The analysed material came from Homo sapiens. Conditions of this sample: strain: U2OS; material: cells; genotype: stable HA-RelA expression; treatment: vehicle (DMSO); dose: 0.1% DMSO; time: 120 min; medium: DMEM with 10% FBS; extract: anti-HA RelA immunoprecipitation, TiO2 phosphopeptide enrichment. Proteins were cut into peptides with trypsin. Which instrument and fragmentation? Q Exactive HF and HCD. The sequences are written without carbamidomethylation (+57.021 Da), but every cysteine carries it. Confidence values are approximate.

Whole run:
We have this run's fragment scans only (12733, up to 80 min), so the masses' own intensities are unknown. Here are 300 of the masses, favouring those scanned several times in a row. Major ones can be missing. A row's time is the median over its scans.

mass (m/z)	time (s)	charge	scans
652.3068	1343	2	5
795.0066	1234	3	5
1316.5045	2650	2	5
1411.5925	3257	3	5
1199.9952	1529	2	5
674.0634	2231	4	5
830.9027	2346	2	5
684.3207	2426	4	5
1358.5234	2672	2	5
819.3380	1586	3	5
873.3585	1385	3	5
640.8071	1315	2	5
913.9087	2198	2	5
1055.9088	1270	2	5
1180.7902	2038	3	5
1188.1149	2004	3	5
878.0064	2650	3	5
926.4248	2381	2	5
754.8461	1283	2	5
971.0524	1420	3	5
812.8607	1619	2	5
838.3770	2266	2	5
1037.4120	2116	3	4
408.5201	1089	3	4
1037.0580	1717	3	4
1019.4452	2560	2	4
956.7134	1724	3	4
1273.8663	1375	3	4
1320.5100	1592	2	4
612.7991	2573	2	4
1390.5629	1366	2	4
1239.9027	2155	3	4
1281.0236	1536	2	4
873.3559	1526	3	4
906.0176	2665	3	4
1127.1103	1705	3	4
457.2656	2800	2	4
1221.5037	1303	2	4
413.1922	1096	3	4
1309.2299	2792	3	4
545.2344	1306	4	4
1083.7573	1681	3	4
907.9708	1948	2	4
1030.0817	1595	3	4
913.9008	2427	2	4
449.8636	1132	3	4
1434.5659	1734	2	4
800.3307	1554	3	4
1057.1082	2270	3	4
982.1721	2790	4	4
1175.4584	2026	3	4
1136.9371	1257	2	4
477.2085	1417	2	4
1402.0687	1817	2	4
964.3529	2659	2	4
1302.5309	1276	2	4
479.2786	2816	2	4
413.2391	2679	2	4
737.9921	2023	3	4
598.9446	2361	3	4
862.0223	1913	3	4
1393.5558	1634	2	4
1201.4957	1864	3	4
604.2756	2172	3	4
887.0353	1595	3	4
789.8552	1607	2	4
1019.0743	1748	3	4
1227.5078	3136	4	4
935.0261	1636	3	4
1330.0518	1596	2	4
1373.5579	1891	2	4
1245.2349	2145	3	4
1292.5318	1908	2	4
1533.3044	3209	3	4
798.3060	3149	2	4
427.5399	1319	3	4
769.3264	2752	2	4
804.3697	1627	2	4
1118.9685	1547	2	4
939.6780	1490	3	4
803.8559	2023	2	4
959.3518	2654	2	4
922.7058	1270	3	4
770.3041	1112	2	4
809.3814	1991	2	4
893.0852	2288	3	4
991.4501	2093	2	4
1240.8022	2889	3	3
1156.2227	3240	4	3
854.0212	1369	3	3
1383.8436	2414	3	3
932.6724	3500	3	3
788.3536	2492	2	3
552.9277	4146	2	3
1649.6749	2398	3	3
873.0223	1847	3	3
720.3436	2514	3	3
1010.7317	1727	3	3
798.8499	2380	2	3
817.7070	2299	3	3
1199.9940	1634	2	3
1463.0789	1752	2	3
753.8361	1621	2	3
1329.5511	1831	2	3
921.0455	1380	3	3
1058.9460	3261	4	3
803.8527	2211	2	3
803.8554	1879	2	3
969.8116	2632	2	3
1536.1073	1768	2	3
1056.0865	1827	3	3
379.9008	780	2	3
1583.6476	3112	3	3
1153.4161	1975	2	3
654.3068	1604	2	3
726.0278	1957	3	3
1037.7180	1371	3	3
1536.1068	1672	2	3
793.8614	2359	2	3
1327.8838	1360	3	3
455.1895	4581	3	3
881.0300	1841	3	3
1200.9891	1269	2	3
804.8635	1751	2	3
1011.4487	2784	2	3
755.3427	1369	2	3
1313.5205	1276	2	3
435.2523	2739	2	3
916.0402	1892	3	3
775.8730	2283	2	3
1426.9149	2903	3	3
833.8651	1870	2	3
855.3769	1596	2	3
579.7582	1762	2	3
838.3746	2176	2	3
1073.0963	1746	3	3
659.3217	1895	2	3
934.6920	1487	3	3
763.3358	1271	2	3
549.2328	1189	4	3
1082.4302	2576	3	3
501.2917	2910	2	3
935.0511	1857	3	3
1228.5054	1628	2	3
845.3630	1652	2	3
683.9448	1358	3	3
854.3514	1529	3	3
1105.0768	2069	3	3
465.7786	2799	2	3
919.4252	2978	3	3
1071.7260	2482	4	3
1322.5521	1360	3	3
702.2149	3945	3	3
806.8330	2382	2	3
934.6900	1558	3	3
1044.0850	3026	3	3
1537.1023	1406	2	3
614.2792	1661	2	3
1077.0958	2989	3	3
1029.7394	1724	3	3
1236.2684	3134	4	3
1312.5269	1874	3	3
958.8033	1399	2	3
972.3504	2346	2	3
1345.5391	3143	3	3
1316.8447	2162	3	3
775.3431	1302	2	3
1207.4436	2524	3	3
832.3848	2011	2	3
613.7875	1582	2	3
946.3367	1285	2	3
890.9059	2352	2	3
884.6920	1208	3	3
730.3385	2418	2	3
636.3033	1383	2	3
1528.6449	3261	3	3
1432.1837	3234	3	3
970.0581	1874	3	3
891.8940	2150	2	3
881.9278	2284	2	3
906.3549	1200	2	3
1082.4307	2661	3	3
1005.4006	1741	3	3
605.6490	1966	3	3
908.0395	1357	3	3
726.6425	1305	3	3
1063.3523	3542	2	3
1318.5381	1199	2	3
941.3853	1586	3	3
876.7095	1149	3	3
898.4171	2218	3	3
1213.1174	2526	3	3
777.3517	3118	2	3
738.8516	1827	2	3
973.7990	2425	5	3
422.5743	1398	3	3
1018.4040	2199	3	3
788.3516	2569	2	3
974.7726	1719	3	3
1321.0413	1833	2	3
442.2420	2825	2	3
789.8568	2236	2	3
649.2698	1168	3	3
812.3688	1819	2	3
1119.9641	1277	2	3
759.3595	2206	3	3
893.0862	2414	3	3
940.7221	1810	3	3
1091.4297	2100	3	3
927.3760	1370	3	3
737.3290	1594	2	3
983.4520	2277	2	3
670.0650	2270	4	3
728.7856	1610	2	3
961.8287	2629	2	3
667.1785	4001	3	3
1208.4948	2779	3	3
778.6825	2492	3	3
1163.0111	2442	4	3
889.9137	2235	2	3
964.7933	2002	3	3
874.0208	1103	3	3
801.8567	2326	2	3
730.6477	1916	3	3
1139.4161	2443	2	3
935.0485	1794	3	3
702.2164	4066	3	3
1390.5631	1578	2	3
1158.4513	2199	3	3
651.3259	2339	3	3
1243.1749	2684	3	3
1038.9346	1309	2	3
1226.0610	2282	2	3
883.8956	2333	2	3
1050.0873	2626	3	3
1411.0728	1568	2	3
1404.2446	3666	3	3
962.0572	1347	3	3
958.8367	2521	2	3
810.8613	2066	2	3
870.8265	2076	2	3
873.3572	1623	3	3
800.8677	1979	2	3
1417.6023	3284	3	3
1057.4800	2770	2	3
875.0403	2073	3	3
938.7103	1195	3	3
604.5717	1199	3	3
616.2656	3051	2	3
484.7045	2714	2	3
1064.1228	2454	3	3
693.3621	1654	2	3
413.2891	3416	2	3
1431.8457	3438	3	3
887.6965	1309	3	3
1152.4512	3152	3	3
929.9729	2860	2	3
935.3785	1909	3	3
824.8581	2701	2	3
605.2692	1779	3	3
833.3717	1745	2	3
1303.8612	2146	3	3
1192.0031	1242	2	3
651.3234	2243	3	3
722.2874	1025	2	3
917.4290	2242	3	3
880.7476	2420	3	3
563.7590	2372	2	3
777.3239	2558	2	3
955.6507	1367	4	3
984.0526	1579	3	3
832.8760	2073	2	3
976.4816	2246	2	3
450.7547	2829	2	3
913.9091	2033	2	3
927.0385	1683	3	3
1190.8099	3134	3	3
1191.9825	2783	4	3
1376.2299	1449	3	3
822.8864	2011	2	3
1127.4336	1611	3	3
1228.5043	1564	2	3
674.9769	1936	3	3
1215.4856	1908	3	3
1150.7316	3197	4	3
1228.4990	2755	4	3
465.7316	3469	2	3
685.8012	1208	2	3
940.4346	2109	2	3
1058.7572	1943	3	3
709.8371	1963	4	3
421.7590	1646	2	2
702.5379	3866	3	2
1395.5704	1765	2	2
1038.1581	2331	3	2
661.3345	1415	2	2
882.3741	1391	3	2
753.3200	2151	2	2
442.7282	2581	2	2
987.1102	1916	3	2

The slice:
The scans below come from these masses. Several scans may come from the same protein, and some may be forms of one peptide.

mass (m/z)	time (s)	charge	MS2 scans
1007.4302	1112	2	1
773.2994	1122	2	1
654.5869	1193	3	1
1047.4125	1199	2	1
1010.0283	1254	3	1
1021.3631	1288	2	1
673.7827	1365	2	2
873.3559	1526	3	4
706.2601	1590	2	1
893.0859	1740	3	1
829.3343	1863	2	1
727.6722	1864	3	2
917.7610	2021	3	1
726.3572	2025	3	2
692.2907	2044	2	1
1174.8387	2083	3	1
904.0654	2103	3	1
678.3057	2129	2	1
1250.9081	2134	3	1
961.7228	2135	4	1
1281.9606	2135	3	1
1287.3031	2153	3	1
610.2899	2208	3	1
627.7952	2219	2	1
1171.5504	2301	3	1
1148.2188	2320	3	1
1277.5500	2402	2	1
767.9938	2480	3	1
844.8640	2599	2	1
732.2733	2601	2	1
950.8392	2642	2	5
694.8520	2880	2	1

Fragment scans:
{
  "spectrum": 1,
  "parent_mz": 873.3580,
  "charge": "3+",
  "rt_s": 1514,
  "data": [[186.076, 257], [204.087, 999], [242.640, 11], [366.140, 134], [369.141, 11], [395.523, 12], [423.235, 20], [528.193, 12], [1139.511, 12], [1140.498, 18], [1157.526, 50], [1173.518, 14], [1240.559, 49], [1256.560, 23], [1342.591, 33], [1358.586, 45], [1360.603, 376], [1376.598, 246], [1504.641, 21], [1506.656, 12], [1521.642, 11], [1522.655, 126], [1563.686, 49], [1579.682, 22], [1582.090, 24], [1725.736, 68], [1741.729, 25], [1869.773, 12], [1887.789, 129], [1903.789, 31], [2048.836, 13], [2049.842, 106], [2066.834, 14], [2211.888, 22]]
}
Proposed peptide: not identified

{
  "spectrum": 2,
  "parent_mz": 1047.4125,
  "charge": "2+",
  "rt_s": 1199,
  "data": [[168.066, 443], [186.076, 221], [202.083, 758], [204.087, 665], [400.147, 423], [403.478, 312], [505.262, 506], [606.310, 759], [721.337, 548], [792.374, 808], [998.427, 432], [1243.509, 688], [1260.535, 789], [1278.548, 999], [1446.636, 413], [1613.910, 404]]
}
Proposed peptide: NSDSQSVSS(+79.97)NTDADTTQEK, 0.40; else NSDSQSVS(+79.97)SNTDADTTQEK, 0.40; else NSDSQSVSSNT(+79.97)DADTTQEK, 0.05
Localization is not certain.
Fragment annotation for the leading candidate: y4 at 505.26, y5 +T at 606.31, y6 +D at 721.34, y7 +A at 792.37, b2 +NS at 202.08, y12-H3PO4 at 1278.55, p-H3PO4++ at 998.43

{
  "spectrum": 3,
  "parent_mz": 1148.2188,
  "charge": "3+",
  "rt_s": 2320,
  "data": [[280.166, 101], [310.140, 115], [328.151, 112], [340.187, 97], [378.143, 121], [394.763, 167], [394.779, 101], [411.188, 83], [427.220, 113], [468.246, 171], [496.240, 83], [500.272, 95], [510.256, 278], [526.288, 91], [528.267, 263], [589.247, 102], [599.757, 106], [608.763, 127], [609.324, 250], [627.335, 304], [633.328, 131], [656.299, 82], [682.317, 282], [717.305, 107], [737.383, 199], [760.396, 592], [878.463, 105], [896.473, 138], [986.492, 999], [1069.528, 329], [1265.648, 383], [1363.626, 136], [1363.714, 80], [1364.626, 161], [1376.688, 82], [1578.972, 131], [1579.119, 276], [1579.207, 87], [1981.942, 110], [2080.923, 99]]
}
Proposed peptide: TPETVVPTAPELQPSTSTDQPVT(+79.97)PEPTSQATR, 0.90
Fragment annotation: y7 at 760.40, y9 +PE at 986.49, y12 +PVT(+79.97) at 1363.63, y12++ at 682.32, b3 +TPE at 328.15, b5 +TV at 528.27, b6 +V at 627.34, b9 +PTA at 896.47, b13 at 1363.71, y10-H3PO4 at 1069.53, y12-H3PO4 at 1265.65, y12-H3PO4++ at 633.33, y19-H3PO4 at 1981.94, b3-H2O at 310.14, b4-H2O at 411.19, b5-H2O at 510.26, b6-H2O at 609.32, b9-H2O at 878.46, a5 at 500.27, int(PEL) at 340.19, int(PVT(+79.97)) at 378.14, int(PETV) at 427.22, int(PELQ) at 468.25, int(PTAPE) at 496.24, int(PETVV) at 526.29, int(PSTSTD) at 589.25, y12 isotope at 1364.63

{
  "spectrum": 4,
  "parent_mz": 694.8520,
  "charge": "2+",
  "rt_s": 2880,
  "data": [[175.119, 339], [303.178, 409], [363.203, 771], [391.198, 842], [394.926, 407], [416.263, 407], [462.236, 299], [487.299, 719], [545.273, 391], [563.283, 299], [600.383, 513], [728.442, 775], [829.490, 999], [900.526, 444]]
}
Proposed peptide: (-17.03)-QLS(+79.97)PATQLAIQR, 0.99
Fragment annotation: y1 +R at 175.12, y2 +Q at 303.18, y3 +I at 416.26, y4 +A at 487.30, y5 +L at 600.38, y6 +Q at 728.44, y7 +T at 829.49, y8 +A at 900.53, b4-H3PO4 at 391.20, b5-H3PO4 at 462.24, b6-H3PO4 at 563.28

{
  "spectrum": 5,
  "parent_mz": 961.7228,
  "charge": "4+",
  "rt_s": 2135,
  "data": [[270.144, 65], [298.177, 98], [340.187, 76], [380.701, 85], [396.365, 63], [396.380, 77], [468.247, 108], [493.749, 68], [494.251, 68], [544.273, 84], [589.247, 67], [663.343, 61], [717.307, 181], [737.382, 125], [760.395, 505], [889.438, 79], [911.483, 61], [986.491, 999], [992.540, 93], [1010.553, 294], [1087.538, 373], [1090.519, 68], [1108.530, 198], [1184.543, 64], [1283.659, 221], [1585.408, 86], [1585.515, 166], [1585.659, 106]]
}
Proposed peptide: SSVKT(+79.97)PETVVPTAPELQPSTSTDQPVTPEPTSQATR, 0.30; else SS(+79.97)VKTPETVVPTAPELQPSTSTDQPVTPEPTSQATR, 0.15; else S(+79.97)SVKTPETVVPTAPELQPSTSTDQPVTPEPTSQATR, 0.10; else SSVKTPET(+79.97)VVPTAPELQPSTSTDQPVTPEPTSQATR, 0.05
Localization is not certain.
Fragment annotation for the leading candidate: y6 at 663.34, y7 +P at 760.40, y7++ at 380.70, y8 +E at 889.44, y9 +P at 986.49, y9++ at 493.75, y10 +T at 1087.54, y10++ at 544.27, y12 +PV at 1283.66, b10 at 1108.53, b9-H3PO4 at 911.48, b10-H3PO4 at 1010.55, b10-H2O at 1090.52, int(PTA) at 270.14, int(VPT) at 298.18, int(PEL) at 340.19, int(PELQ) at 468.25, int(PSTSTD) at 589.25, y9++ isotope at 494.25

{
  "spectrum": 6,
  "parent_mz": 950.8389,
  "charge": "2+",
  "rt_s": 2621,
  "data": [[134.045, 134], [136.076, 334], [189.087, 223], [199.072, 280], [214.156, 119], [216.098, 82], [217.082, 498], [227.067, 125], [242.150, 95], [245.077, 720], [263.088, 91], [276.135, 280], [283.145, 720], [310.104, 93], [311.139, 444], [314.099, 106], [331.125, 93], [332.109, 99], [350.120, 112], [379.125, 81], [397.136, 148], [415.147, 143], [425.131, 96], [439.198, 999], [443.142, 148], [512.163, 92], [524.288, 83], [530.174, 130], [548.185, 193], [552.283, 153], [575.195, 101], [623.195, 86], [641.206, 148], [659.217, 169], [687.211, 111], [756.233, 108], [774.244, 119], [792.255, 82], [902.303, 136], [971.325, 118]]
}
Proposed peptide: YFQISQDEDES(+79.97)ESED, 0.85; else YFQISQDEDESES(+79.97)ED, 0.05; else YFQIS(+79.97)QDEDESESED, 0.05
Localization is not certain.
Fragment annotation for the leading candidate: y1 +D at 134.05, y2 +E at 263.09, y3 +S at 350.12, b2 +YF at 311.14, b3 +Q at 439.20, b4 +I at 552.28, y2-H2O at 245.08, y3-H2O at 332.11, y5-H3PO4 at 548.19, y7-H3PO4 at 792.26, a2 at 283.15, a4 at 524.29, int(ES-CO) at 189.09, int(ES-H2O) at 199.07, int(QI-CO) at 214.16, int(SQ) at 216.10, int(ES) at 217.08, int(QI) at 242.15, int(FQ) at 276.14, int(SQD) at 331.13, imm. Y at 136.08

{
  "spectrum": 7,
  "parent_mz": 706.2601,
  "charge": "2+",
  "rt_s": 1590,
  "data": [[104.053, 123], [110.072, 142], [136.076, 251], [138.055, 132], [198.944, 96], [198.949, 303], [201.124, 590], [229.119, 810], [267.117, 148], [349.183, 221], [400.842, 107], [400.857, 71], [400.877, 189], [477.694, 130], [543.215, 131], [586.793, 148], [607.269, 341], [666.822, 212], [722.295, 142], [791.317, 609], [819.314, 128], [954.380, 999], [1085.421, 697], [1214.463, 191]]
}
Proposed peptide: VEMYS(+79.97)DEESSR, 0.99
Fragment annotation: y3 +SSR at 349.18, y5 +EE at 607.27, y6 +D at 722.30, b2 +VE at 229.12, y7-H3PO4 at 791.32, y8-H3PO4 at 954.38, y8-H3PO4++ at 477.69, y9-H3PO4 at 1085.42, y9-H3PO4++ at 543.22, y10-H3PO4 at 1214.46, a2 at 201.12, imm. M at 104.05, imm. Y at 136.08

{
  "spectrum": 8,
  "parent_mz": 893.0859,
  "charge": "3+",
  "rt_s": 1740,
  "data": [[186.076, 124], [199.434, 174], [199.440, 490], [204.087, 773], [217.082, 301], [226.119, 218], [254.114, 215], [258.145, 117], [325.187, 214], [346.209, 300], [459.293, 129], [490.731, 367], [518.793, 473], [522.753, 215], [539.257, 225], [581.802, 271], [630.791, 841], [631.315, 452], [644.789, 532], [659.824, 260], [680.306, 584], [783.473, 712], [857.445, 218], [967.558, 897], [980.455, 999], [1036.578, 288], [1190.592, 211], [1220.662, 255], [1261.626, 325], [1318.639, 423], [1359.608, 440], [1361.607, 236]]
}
Proposed peptide: TDSQSVRHS(+79.97)PIAPSS(+79.97)PSPQVLAQK, 0.50; else TDS(+79.97)QSVRHSPIAPSS(+79.97)PSPQVLAQK, 0.20; else TDSQS(+79.97)VRHSPIAPSS(+79.97)PSPQVLAQK, 0.15
Localization is not certain.
Fragment annotation for the leading candidate: y3 +AQK at 346.21, y4 +L at 459.29, y7 +PQV at 783.47, y9 +PS at 967.56, y12 +PSS(+79.97) at 1318.64, y12++ at 659.82, b2 +TD at 217.08, b11++ at 644.79, b12 +A at 1359.61, b12++ at 680.31, y2-NH3 at 258.15, y10-H3PO4 at 1036.58, y10-H3PO4++ at 518.79, y12-H3PO4 at 1220.66, b9-H3PO4 at 980.46, b9-H3PO4++ at 490.73, b10-H3PO4++ at 539.26, b11-H3PO4 at 1190.59, b12-H3PO4 at 1261.63, b12-H3PO4++ at 631.32, int(PQ) at 226.12, int(PQV) at 325.19

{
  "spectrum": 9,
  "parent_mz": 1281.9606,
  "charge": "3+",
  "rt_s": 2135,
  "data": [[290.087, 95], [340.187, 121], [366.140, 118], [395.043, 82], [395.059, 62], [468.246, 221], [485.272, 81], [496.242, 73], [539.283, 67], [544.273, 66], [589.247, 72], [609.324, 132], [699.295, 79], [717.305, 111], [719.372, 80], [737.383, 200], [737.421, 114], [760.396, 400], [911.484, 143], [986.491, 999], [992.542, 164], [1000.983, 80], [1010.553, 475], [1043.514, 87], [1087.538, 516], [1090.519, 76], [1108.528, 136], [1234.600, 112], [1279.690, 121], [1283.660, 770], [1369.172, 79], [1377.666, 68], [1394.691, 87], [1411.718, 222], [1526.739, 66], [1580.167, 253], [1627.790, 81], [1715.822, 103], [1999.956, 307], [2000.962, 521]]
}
Proposed peptide: SSVKT(+79.97)PETVVPTAPELQPSTSTDQPVTPEPTSQATR, 0.40; else S(+79.97)SVKTPETVVPTAPELQPSTSTDQPVTPEPTSQATR, 0.25; else SS(+79.97)VKTPETVVPTAPELQPSTSTDQPVTPEPTSQATR, 0.15; else SSVKTPET(+79.97)VVPTAPELQPSTSTDQPVTPEPTSQATR, 0.10
Localization is not certain.
Fragment annotation for the leading candidate: y7 at 760.40, y9 +PE at 986.49, y10 +T at 1087.54, y10++ at 544.27, y12 +PV at 1283.66, y13 +Q at 1411.72, y14 +D at 1526.74, y15 +T at 1627.79, y19 at 1999.96, b10 at 1108.53, b13 +PTA at 1377.67, y13-NH3 at 1394.69, b5-H3PO4 at 485.27, b9-H3PO4 at 911.48, b10-H3PO4 at 1010.55, b10-H2O at 1090.52, b13-H3PO4 at 1279.69, int(PEL) at 340.19, int(PELQ) at 468.25, int(PTAPE) at 496.24, int(PSTSTD) at 589.25, int(PTAPEL) at 609.32, y19 isotope at 2000.96

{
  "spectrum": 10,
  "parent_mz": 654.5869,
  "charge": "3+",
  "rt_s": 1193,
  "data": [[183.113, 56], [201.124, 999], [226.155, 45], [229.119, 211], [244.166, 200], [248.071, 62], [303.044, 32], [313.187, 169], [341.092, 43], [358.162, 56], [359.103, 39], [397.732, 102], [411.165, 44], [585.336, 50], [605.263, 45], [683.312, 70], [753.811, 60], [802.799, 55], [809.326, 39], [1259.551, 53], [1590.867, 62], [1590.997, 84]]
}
Proposed peptide: DLESCSDDDNQGSKS(+79.97)PK, 0.90
Fragment annotation: y2 +PK at 244.17, y3 +S(+79.97) at 411.17, y6 +GSK at 683.31, y14++ at 802.80, b2 +DL at 229.12, b3 +E at 358.16, y2-H2O at 226.16, y3-H3PO4 at 313.19, y6-H3PO4 at 585.34, y12-H3PO4 at 1259.55, y14-H3PO4++ at 753.81, a2 at 201.12, int(SC) at 248.07

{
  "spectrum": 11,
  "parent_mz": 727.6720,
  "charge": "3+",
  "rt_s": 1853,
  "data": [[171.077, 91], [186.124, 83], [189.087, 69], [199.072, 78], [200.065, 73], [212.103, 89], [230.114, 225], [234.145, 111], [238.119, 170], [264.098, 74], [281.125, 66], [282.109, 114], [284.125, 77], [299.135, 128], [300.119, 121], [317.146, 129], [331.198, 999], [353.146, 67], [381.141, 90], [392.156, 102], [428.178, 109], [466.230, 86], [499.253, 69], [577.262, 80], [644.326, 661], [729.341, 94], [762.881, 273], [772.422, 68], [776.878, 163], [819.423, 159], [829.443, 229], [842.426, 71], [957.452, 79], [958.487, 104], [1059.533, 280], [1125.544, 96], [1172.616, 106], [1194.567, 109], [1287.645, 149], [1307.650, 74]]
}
Proposed peptide: ESTQLS(+79.97)PADLTEGKPTDPSK, 0.99
Fragment annotation: y2 +SK at 234.15, y3 +P at 331.20, y6 +PTD at 644.33, y7 +K at 772.42, y8 +G at 829.44, y9 +E at 958.49, y10 +T at 1059.53, y11 +L at 1172.62, y12 +D at 1287.65, y15-H3PO4++ at 762.88, y16-H3PO4++ at 819.42, b2-H2O at 199.07, b3-H2O at 300.12, b4-H2O at 428.18, b11-H3PO4 at 1125.54, a2 at 189.09, int(GK) at 186.12, int(TQ-H2O) at 212.10, int(TQ) at 230.11, int(PAD) at 284.13, int(STQ-H2O) at 299.14, int(STQ) at 317.15

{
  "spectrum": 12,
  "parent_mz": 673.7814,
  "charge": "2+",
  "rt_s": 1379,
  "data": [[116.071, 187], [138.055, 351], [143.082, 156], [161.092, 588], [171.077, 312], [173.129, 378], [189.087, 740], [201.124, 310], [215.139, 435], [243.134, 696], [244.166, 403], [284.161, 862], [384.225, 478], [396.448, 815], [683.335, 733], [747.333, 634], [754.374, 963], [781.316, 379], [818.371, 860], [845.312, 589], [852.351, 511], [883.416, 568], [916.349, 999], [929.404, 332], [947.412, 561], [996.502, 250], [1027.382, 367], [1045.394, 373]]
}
Proposed peptide: TSLEASM(+15.99)EAS(+79.97)PK, 0.99
Fragment annotation: y2 +PK at 244.17, y7 at 845.31, y8 +A at 916.35, y9 +E at 1045.39, b2 +TS at 189.09, y4-H3PO4 at 384.23, y7-H3PO4 at 747.33, y7-CH4SO at 781.32, y8-H3PO4 at 818.37, y8-CH4SO at 852.35, y9-H3PO4 at 947.41, y9-H2O at 1027.38, b2-H2O at 171.08, b3-H2O at 284.16, a2 at 161.09, int(SL-CO) at 173.13, int(SL) at 201.12, int(LE-CO) at 215.14, int(LE) at 243.13

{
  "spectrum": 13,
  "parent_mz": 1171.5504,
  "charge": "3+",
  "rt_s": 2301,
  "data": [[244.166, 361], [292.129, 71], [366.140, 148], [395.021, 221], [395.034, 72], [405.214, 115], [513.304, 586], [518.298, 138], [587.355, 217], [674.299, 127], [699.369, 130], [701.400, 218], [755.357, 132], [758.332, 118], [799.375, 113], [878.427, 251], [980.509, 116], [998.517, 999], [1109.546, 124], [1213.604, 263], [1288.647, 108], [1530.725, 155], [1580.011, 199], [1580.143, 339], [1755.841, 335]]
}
Proposed peptide: SQEELSPS(+79.97)PPLLNPSTPQSTESQPTTGEPATPK, 0.70; else SQEELSPSPPLLNPS(+79.97)TPQSTESQPTTGEPATPK, 0.10; else SQEELSPSPPLLNPST(+79.97)PQSTESQPTTGEPATPK, 0.05
Localization is not certain.
Fragment annotation for the leading candidate: y2 +PK at 244.17, y5 +PAT at 513.30, y7 +GE at 699.37, y10 +PTT at 998.52, y12 +SQ at 1213.60, y15 +STE at 1530.73, y17 +PQ at 1755.84, y17++ at 878.43, b6 at 674.30, y10-H2O at 980.51, y11-NH3 at 1109.55

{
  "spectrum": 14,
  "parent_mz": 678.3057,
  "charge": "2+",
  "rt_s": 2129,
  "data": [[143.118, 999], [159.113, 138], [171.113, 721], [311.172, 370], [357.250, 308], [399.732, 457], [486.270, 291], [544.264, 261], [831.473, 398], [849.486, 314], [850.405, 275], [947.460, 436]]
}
Proposed peptide: GIGT(+79.97)PPNTT(+79.97)PIK, 0.70; else GIGT(+79.97)PPNT(+79.97)TPIK, 0.20
Localization is not certain.
Fragment annotation for the leading candidate: y3 +PIK at 357.25, y7 at 850.41, y8 +P at 947.46, b2 +GI at 171.11, y8-H3PO4 at 849.49, y10-H3PO4++ at 544.26, b4-H3PO4 at 311.17, a2 at 143.12

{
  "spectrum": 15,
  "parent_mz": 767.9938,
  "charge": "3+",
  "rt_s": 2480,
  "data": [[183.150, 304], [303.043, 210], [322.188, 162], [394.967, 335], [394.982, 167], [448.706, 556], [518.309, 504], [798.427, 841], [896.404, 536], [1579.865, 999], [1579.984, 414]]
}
Proposed peptide: LPPQSSGVDTS(+79.97)PCPNS(+79.97)PVFR, 0.35; else LPPQSSGVDT(+79.97)SPCPNS(+79.97)PVFR, 0.10; else LPPQS(+79.97)SGVDTSPCPNS(+79.97)PVFR, 0.05; else LPPQSS(+79.97)GVDTSPCPNS(+79.97)PVFR, 0.05
Localization is not certain.
Fragment annotation for the leading candidate: y2 +FR at 322.19, y4 +PV at 518.31, y7 +PNS(+79.97) at 896.40, y7++ at 448.71, y7-H3PO4 at 798.43, a2 at 183.15

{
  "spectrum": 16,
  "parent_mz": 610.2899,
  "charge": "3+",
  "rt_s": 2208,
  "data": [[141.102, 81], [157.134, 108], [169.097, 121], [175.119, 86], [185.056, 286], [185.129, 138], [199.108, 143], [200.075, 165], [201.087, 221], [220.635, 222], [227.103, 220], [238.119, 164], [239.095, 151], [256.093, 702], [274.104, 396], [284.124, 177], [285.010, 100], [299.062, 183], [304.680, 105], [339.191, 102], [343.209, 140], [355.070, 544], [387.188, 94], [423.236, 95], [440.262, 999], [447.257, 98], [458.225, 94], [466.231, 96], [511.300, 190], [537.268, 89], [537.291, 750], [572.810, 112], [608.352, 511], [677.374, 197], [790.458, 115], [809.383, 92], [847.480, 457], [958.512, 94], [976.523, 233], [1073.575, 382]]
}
Proposed peptide: DSALAEAPEGLS(+79.97)PAPPAR, 0.99
Fragment annotation: y1 +R at 175.12, y3 +PA at 343.21, y4 +P at 440.26, y4++ at 220.64, y5 +A at 511.30, y6 +P at 608.35, y6++ at 304.68, b3 +DSA at 274.10, b4 +L at 387.19, b5 +A at 458.23, y4-NH3 at 423.24, y7-H3PO4 at 677.37, y7-H3PO4++ at 339.19, y8-H3PO4 at 790.46, y9-H3PO4 at 847.48, y10-H3PO4 at 976.52, y11-H3PO4 at 1073.58, y11-H3PO4++ at 537.29, y12-H3PO4++ at 572.81, b2-H2O at 185.06, b3-H2O at 256.09, int(AP-CO) at 141.10, int(AL-CO) at 157.13, int(AP) at 169.10, int(AL) at 185.13, int(PE-CO) at 199.11, int(AE) at 201.09, int(PE) at 227.10, int(PEG) at 284.12

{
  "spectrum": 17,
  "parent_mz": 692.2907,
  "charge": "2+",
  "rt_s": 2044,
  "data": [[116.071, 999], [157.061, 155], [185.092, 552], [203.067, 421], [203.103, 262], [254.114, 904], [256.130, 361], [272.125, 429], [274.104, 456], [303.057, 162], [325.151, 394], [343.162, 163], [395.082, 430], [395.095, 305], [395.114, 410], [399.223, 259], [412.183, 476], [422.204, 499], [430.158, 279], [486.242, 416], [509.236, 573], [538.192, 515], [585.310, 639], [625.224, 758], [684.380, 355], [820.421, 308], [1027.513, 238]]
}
Proposed peptide: SDASSPTISPAS(+79.97)SP, 0.60; else SDASSPTISPASS(+79.97)P, 0.35
Localization is not certain.
Fragment annotation for the leading candidate: y1 +P at 116.07, y2 +S at 203.10, y5 +PAS(+79.97) at 538.19, y6 +S at 625.22, b2 +SD at 203.07, b3 +A at 274.10, y2-H2O at 185.09, y3-H3PO4 at 272.13, y4-H3PO4 at 343.16, b5-H2O at 430.16, int(SPA) at 256.13, int(SPTI) at 399.22

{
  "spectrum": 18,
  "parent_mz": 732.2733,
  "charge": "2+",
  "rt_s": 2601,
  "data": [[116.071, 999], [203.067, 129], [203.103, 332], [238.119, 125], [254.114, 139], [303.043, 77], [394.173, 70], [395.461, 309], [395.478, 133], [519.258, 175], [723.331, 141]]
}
Proposed peptide: SDASS(+79.97)PTIS(+79.97)PASSP, 0.30; else SDAS(+79.97)SPTIS(+79.97)PASSP, 0.05
Localization is not certain.
Fragment annotation for the leading candidate: y1 +P at 116.07, y2 +S at 203.10, b2 +SD at 203.07

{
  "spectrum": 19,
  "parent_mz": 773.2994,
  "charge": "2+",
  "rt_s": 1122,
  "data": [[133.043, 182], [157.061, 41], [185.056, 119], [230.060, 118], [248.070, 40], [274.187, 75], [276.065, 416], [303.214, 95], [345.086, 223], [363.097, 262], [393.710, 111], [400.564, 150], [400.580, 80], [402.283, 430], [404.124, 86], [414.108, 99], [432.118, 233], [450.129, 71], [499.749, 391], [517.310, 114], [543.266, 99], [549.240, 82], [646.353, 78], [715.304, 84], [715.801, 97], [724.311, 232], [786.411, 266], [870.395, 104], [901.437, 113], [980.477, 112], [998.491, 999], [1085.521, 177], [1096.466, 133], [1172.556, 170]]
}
Proposed peptide: CDSSPDS(+79.97)AEDVRK, 0.99
Fragment annotation: y2 +RK at 303.21, y3 +V at 402.28, y4 +D at 517.31, y5 +E at 646.35, y9 at 1096.47, b2 +CD at 276.07, b3 +S at 363.10, b4 +S at 450.13, y7-H3PO4 at 786.41, y7-H3PO4++ at 393.71, y8-H3PO4 at 901.44, y9-H3PO4 at 998.49, y9-H3PO4++ at 499.75, y10-H3PO4 at 1085.52, y10-H3PO4++ at 543.27, y11-H3PO4 at 1172.56, b3-H2O at 345.09, b4-H2O at 432.12, a1 at 133.04, a2 at 248.07, p-H3PO4++ at 724.31

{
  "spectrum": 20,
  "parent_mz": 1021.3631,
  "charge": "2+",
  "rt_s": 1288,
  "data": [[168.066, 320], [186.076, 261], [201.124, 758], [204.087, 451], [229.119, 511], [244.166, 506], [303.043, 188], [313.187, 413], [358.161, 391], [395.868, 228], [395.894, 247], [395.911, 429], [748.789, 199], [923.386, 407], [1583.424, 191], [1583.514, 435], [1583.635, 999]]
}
Proposed peptide: DLESCS(+79.97)DDDNQGSKS(+79.97)PK, 0.35; else DLESCSDDDNQGS(+79.97)KS(+79.97)PK, 0.35; else DLES(+79.97)CSDDDNQGSKS(+79.97)PK, 0.20
Localization is not certain.
Fragment annotation for the leading candidate: y2 +PK at 244.17, b2 +DL at 229.12, b3 +E at 358.16, y3-H3PO4 at 313.19, a2 at 201.12

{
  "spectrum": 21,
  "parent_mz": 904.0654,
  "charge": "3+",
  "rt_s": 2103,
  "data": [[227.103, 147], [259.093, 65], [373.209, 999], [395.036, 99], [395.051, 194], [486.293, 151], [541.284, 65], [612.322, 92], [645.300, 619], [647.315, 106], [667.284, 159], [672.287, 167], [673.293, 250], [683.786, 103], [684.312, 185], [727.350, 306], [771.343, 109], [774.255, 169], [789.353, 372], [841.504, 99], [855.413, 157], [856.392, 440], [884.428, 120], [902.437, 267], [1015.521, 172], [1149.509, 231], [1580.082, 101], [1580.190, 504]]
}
Proposed peptide: RAQGQADESS(+79.97)ENEEEEIELIPEK, 0.50; else RAQGQADES(+79.97)SENEEEEIELIPEK, 0.40
Localization is not certain.
Fragment annotation for the leading candidate: y3 +PEK at 373.21, y4 +I at 486.29, y7 +IEL at 841.50, b5 at 541.28, b6 +A at 612.32, b7 +D at 727.35, b8 +E at 856.39

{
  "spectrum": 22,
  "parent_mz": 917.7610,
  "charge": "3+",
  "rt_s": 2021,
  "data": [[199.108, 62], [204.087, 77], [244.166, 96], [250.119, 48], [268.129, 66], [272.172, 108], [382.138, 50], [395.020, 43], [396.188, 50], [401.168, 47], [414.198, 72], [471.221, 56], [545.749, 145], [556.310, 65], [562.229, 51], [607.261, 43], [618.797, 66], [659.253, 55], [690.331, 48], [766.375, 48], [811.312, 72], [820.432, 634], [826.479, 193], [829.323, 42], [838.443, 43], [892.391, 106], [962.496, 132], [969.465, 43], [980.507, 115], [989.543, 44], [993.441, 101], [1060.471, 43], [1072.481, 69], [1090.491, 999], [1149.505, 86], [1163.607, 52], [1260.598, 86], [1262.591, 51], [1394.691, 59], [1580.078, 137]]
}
Proposed peptide: TLS(+79.97)PTPASATAPTSQGIPTSDEESTPK, 0.70; else T(+79.97)LSPTPASATAPTSQGIPTSDEESTPK, 0.15
Localization is not certain.
Fragment annotation for the leading candidate: y2 +PK at 244.17, y6 at 690.33, y8 +SD at 892.39, y9 +T at 993.44, y10 +P at 1090.49, y10++ at 545.75, y12 +GI at 1260.60, b3 +TLS(+79.97) at 382.14, y10-H2O at 1072.48, b5-H2O at 562.23, b11-H3PO4 at 980.51, b11-H2O at 1060.47, int(PT) at 199.11, int(PTSD) at 401.17, int(PTSQ) at 414.20, int(PTSQG) at 471.22, int(PTSDEE) at 659.25

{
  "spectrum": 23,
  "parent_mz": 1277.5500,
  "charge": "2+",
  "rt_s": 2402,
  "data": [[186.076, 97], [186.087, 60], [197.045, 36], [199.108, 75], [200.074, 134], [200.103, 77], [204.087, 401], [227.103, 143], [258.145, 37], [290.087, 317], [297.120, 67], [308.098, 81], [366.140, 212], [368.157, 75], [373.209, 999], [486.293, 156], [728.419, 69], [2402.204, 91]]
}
Proposed peptide: AQGQADESS(+79.97)ENEEEEIELIPEK, 0.30; else AQGQADES(+79.97)SENEEEEIELIPEK, 0.30
Localization is not certain.
Fragment annotation for the leading candidate: y3 +PEK at 373.21, y4 +I at 486.29, y6 +EL at 728.42, b2 +AQ at 200.10, y2-H2O at 258.15, b4-NH3 at 368.16, int(QG) at 186.09, int(PE-CO) at 199.11, int(PE) at 227.10

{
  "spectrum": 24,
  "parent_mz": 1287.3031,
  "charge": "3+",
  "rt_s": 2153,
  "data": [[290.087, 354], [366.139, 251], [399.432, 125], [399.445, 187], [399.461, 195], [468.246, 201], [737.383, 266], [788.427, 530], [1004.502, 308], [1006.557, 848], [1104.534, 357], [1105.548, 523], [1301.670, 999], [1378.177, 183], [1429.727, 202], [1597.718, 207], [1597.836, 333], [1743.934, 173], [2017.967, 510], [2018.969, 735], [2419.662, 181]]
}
Proposed peptide: SSVKT(+79.97)PEPVVPTAPELQPSTSTDQPVTSEPTSQVTR via the M+2 peak, 0.25; else S(+79.97)SVKTPEPVVPTAPELQPSTSTDQPVTSEPTSQVTR via the M+2 peak, 0.15; else SS(+79.97)VKTPEPVVPTAPELQPSTSTDQPVTSEPTSQVTR via the M+2 peak, 0.15
Localization is not certain.
Fragment annotation for the leading candidate: y7 at 788.43, y9 +SE at 1004.50, y10 +T at 1105.55, y12 +PV at 1301.67, y13 +Q at 1429.73, y19 at 2017.97, b10 at 1104.53, b10-H3PO4 at 1006.56, int(PELQ) at 468.25, y19 isotope at 2018.97

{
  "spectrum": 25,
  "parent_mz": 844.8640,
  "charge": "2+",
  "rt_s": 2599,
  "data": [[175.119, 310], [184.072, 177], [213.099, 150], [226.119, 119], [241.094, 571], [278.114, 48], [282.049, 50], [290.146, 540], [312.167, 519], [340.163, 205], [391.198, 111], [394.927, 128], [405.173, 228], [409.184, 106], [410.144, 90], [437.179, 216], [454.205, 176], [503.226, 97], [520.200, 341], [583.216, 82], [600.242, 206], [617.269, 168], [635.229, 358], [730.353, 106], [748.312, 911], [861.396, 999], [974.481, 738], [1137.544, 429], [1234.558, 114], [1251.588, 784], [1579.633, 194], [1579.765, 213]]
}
Proposed peptide: NS(+79.97)GVNYLILDDDDR, 0.99
Fragment annotation: y1 +R at 175.12, y2 +D at 290.15, y3 +D at 405.17, y4 +D at 520.20, y5 +D at 635.23, y6 +L at 748.31, y7 +I at 861.40, y8 +L at 974.48, y9 +Y at 1137.54, y10 +N at 1251.59, b2 +NS(+79.97) at 282.05, y10-NH3 at 1234.56, b2-H3PO4 at 184.07, b3-H3PO4 at 241.09, b4-H3PO4 at 340.16, b5-H3PO4 at 454.21, b6-H3PO4 at 617.27, b7-H3PO4 at 730.35, int(NY) at 278.11, int(NYL) at 391.20

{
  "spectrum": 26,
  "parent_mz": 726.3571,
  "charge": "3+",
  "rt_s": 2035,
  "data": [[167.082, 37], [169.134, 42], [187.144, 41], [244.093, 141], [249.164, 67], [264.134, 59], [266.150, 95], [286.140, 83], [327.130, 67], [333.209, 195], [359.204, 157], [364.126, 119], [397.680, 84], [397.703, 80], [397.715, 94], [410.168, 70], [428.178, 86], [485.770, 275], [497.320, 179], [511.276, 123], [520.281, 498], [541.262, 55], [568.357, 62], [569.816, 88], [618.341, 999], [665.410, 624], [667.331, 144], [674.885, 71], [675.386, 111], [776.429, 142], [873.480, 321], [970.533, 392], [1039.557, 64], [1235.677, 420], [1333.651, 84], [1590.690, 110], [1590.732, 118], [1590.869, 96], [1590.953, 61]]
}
Proposed peptide: DGLNQTTIPVS(+79.97)PPSTTKPSR via the M+1 peak, 0.90
Fragment annotation: y3 +PSR at 359.20, y7 at 776.43, y8 +P at 873.48, y9 +P at 970.53, y9++ at 485.77, y12 +PVS(+79.97) at 1333.65, y12++ at 667.33, b3 +DGL at 286.14, y10-H3PO4++ at 520.28, y11-H3PO4++ at 569.82, y12-H3PO4 at 1235.68, y12-H3PO4++ at 618.34, y13-H3PO4++ at 674.89, int(PVS(+79.97)) at 364.13, y13-H3PO4++ isotope at 675.39

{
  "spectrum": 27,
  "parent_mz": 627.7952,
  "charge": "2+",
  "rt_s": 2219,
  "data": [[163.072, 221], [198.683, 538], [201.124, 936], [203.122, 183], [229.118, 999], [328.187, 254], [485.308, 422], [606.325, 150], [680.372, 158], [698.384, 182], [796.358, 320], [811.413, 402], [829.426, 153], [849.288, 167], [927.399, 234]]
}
Proposed peptide: DLVMGSS(+79.97)PQLK, 0.75; else DLVMGS(+79.97)SPQLK, 0.15
Localization is not certain.
Fragment annotation for the leading candidate: y4 at 485.31, y7 +GSS(+79.97) at 796.36, y8 +M at 927.40, b2 +DL at 229.12, b3 +V at 328.19, y7-H3PO4 at 698.38, y8-H3PO4 at 829.43, a2 at 201.12

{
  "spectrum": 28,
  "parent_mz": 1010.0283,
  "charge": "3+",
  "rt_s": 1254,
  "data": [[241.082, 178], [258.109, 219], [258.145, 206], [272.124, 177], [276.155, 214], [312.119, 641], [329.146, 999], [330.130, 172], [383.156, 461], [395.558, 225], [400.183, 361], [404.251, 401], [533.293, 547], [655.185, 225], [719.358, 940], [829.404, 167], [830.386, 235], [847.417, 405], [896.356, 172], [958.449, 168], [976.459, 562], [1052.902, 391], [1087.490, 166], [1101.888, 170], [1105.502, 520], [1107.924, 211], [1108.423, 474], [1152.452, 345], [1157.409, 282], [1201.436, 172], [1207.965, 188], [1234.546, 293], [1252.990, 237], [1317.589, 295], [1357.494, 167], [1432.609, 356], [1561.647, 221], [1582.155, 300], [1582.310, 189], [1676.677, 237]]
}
Proposed peptide: AQEAEAQS(+79.97)EDDDEDT(+79.97)EEEQGEEKEK, 0.98
Fragment annotation: y2 +EK at 276.16, y3 +K at 404.25, y4 +E at 533.29, y6 +GE at 719.36, y7 +Q at 847.42, y8 +E at 976.46, y9 +E at 1105.50, y10 +E at 1234.55, b3 +AQE at 329.15, b4 +A at 400.18, y2-H2O at 258.15, y7-H2O at 829.40, y7-NH3 at 830.39, y8-H2O at 958.45, y9-H2O at 1087.49, y11-H3PO4 at 1317.59, y12-H3PO4 at 1432.61, y13-H3PO4 at 1561.65, y14-H3PO4 at 1676.68, y15-H3PO4++ at 896.36, y18-H3PO4++ at 1101.89, y20-H3PO4++ at 1201.44, b3-NH3 at 312.12, b4-NH3 at 383.16, int(QE) at 258.11, int(AEA) at 272.12, int(EAE) at 330.13

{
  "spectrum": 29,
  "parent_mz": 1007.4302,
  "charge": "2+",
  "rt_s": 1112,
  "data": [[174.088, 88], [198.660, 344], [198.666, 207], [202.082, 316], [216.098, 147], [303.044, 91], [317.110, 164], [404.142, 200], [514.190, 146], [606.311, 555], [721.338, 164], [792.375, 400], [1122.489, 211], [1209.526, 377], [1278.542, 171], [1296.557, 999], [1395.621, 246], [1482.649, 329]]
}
Proposed peptide: NSDSQSVSSNTDADTTQEK, 0.99
Fragment annotation: y5 at 606.31, y6 +D at 721.34, y7 +A at 792.38, y10 +NTD at 1122.49, y11 +S at 1209.53, y12 +S at 1296.56, y13 +V at 1395.62, y14 +S at 1482.65, b2 +NS at 202.08, b3 +D at 317.11, b4 +S at 404.14, y12-H2O at 1278.54, b5-H2O at 514.19, a2 at 174.09, int(SQ) at 216.10

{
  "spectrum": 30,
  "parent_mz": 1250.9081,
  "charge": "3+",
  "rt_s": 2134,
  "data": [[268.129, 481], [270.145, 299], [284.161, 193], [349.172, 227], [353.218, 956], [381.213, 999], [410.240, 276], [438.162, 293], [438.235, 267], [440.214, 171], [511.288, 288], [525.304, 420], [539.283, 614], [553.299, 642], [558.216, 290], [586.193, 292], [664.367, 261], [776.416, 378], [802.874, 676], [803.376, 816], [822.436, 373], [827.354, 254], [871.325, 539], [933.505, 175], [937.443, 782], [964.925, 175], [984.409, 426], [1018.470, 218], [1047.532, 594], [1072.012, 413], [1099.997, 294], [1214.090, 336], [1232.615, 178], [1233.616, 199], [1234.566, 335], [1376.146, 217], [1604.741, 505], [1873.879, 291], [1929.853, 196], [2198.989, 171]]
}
Proposed peptide: none found

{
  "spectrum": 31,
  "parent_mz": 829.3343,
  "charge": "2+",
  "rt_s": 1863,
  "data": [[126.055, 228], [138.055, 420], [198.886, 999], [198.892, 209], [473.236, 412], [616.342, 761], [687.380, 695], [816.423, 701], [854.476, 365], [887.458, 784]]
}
Proposed peptide: ESES(+79.97)EEAEAGAAELR, 0.70; else ES(+79.97)ESEEAEAGAAELR, 0.15
Localization is not certain.
Fragment annotation for the leading candidate: y6 at 616.34, y7 +A at 687.38, y8 +E at 816.42, y9 +A at 887.46

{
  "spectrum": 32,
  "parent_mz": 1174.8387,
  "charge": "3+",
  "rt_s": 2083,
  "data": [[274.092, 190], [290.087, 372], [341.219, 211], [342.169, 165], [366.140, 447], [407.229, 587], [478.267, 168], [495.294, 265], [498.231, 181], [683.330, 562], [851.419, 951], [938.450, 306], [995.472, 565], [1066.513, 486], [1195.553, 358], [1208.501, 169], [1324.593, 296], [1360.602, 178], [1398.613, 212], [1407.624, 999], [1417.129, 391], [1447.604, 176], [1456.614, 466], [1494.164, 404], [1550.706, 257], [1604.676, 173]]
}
Proposed peptide: QVLTAPGS(+79.97)AGQPRSEDEDS(+79.97)LEEAGSPAPGPCPR, 0.35; else QVLTAPGSAGQPRS(+79.97)EDEDS(+79.97)LEEAGSPAPGPCPR, 0.25; else QVLTAPGS(+79.97)AGQPRS(+79.97)EDEDSLEEAGSPAPGPCPR, 0.20
Localization is not certain.
Fragment annotation for the leading candidate: y6 at 683.33, y6++ at 342.17, y8 +PA at 851.42, y9 +S at 938.45, y10 +G at 995.47, y11 +A at 1066.51, y12 +E at 1195.55, y13 +E at 1324.59, y15 +S(+79.97)L at 1604.68, b3 +QVL at 341.22, y22-NH3++ at 1208.50, y28-H3PO4++ at 1456.61, b5-H2O at 495.29

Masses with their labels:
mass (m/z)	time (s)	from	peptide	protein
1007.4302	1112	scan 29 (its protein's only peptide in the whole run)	NSDSQSVSSNTDADTTQEK	KMT5B (rests on one peptide)
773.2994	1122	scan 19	CDSSPDS(+79.97)AEDVRK	AHSG of Bos taurus, a contaminant
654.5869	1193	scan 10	DLESCSDDDNQGSKS(+79.97)PK	GPATCH4
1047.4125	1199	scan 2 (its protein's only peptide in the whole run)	NSDSQSVSS(+79.97)NTDADTTQEK (site uncertain)	KMT5B (rests on one peptide)
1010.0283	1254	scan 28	AQEAEAQS(+79.97)EDDDEDT(+79.97)EEEQGEEKEK	NOM1
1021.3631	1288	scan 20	DLESCS(+79.97)DDDNQGSKS(+79.97)PK (site uncertain)	GPATCH4
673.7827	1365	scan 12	TSLEASM(+15.99)EAS(+79.97)PK	MAP7D3
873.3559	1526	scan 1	no label	-
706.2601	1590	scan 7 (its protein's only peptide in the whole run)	VEMYS(+79.97)DEESSR	IKZF4 (rests on one peptide)
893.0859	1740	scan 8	TDSQSVRHS(+79.97)PIAPSS(+79.97)PSPQVLAQK (site uncertain)	INCENP
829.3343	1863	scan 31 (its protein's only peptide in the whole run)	ESES(+79.97)EEAEAGAAELR (site uncertain)	ZNF579 (rests on one peptide)
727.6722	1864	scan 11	ESTQLS(+79.97)PADLTEGKPTDPSK	NSUN2
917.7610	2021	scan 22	TLS(+79.97)PTPASATAPTSQGIPTSDEESTPK (site uncertain)	INCENP
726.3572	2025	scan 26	DGLNQTTIPVS(+79.97)PPSTTKPSR via the M+1 peak	LARP4
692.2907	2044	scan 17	SDASSPTISPAS(+79.97)SP (site uncertain)	KLF13
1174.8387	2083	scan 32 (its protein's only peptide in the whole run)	QVLTAPGS(+79.97)AGQPRSEDEDS(+79.97)LEEAGSPAPGPCPR (site uncertain)	KLHDC4 (rests on one peptide)
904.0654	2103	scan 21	RAQGQADESS(+79.97)ENEEEEIELIPEK (site uncertain)	JRKL
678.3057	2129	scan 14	GIGT(+79.97)PPNTT(+79.97)PIK (site uncertain)	NSD2 (or a close relative)
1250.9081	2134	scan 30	no label	-
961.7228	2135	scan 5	SSVKT(+79.97)PETVVPTAPELQPSTSTDQPVTPEPTSQATR (only a guess)	MDC1, if the peptide is right
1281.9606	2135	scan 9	SSVKT(+79.97)PETVVPTAPELQPSTSTDQPVTPEPTSQATR (site uncertain)	MDC1
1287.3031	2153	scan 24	SSVKT(+79.97)PEPVVPTAPELQPSTSTDQPVTSEPTSQVTR via the M+2 peak (only a guess)	MDC1, if the peptide is right
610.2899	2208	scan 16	DSALAEAPEGLS(+79.97)PAPPAR	USP42
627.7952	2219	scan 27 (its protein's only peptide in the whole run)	DLVMGSS(+79.97)PQLK (site uncertain)	SOWAHC (rests on one peptide)
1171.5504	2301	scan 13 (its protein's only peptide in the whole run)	SQEELSPS(+79.97)PPLLNPSTPQSTESQPTTGEPATPK (site uncertain)	MSL3 (rests on one peptide)
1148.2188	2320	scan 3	TPETVVPTAPELQPSTSTDQPVT(+79.97)PEPTSQATR	MDC1
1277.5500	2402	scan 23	AQGQADESS(+79.97)ENEEEEIELIPEK (only a guess)	JRKL, if the peptide is right
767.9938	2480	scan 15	LPPQSSGVDTS(+79.97)PCPNS(+79.97)PVFR (only a guess)	BCAR3, if the peptide is right
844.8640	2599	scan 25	NS(+79.97)GVNYLILDDDDR	BCAR3
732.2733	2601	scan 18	SDASS(+79.97)PTIS(+79.97)PASSP (only a guess)	KLF13, if the peptide is right
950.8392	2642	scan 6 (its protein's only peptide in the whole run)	YFQISQDEDES(+79.97)ESED (site uncertain)	RPL22L1 (rests on one peptide)
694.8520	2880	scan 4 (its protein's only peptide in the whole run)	(-17.03)-QLS(+79.97)PATQLAIQR	C14orf93 (rests on one peptide)

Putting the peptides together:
- Scans 3 and 9: 2 peptides of Mediator of DNA damage checkpoint protein 1 (MDC1, Q14676). These scans cover residues 1440-1475 of its 2089 residues. Scans 5 and 24 may belong here too.
- Scans 8 and 22: 2 peptides of Inner centromere protein (INCENP, Q9NQS7). These scans cover residues 195-221 and 298-321 of its 918 residues.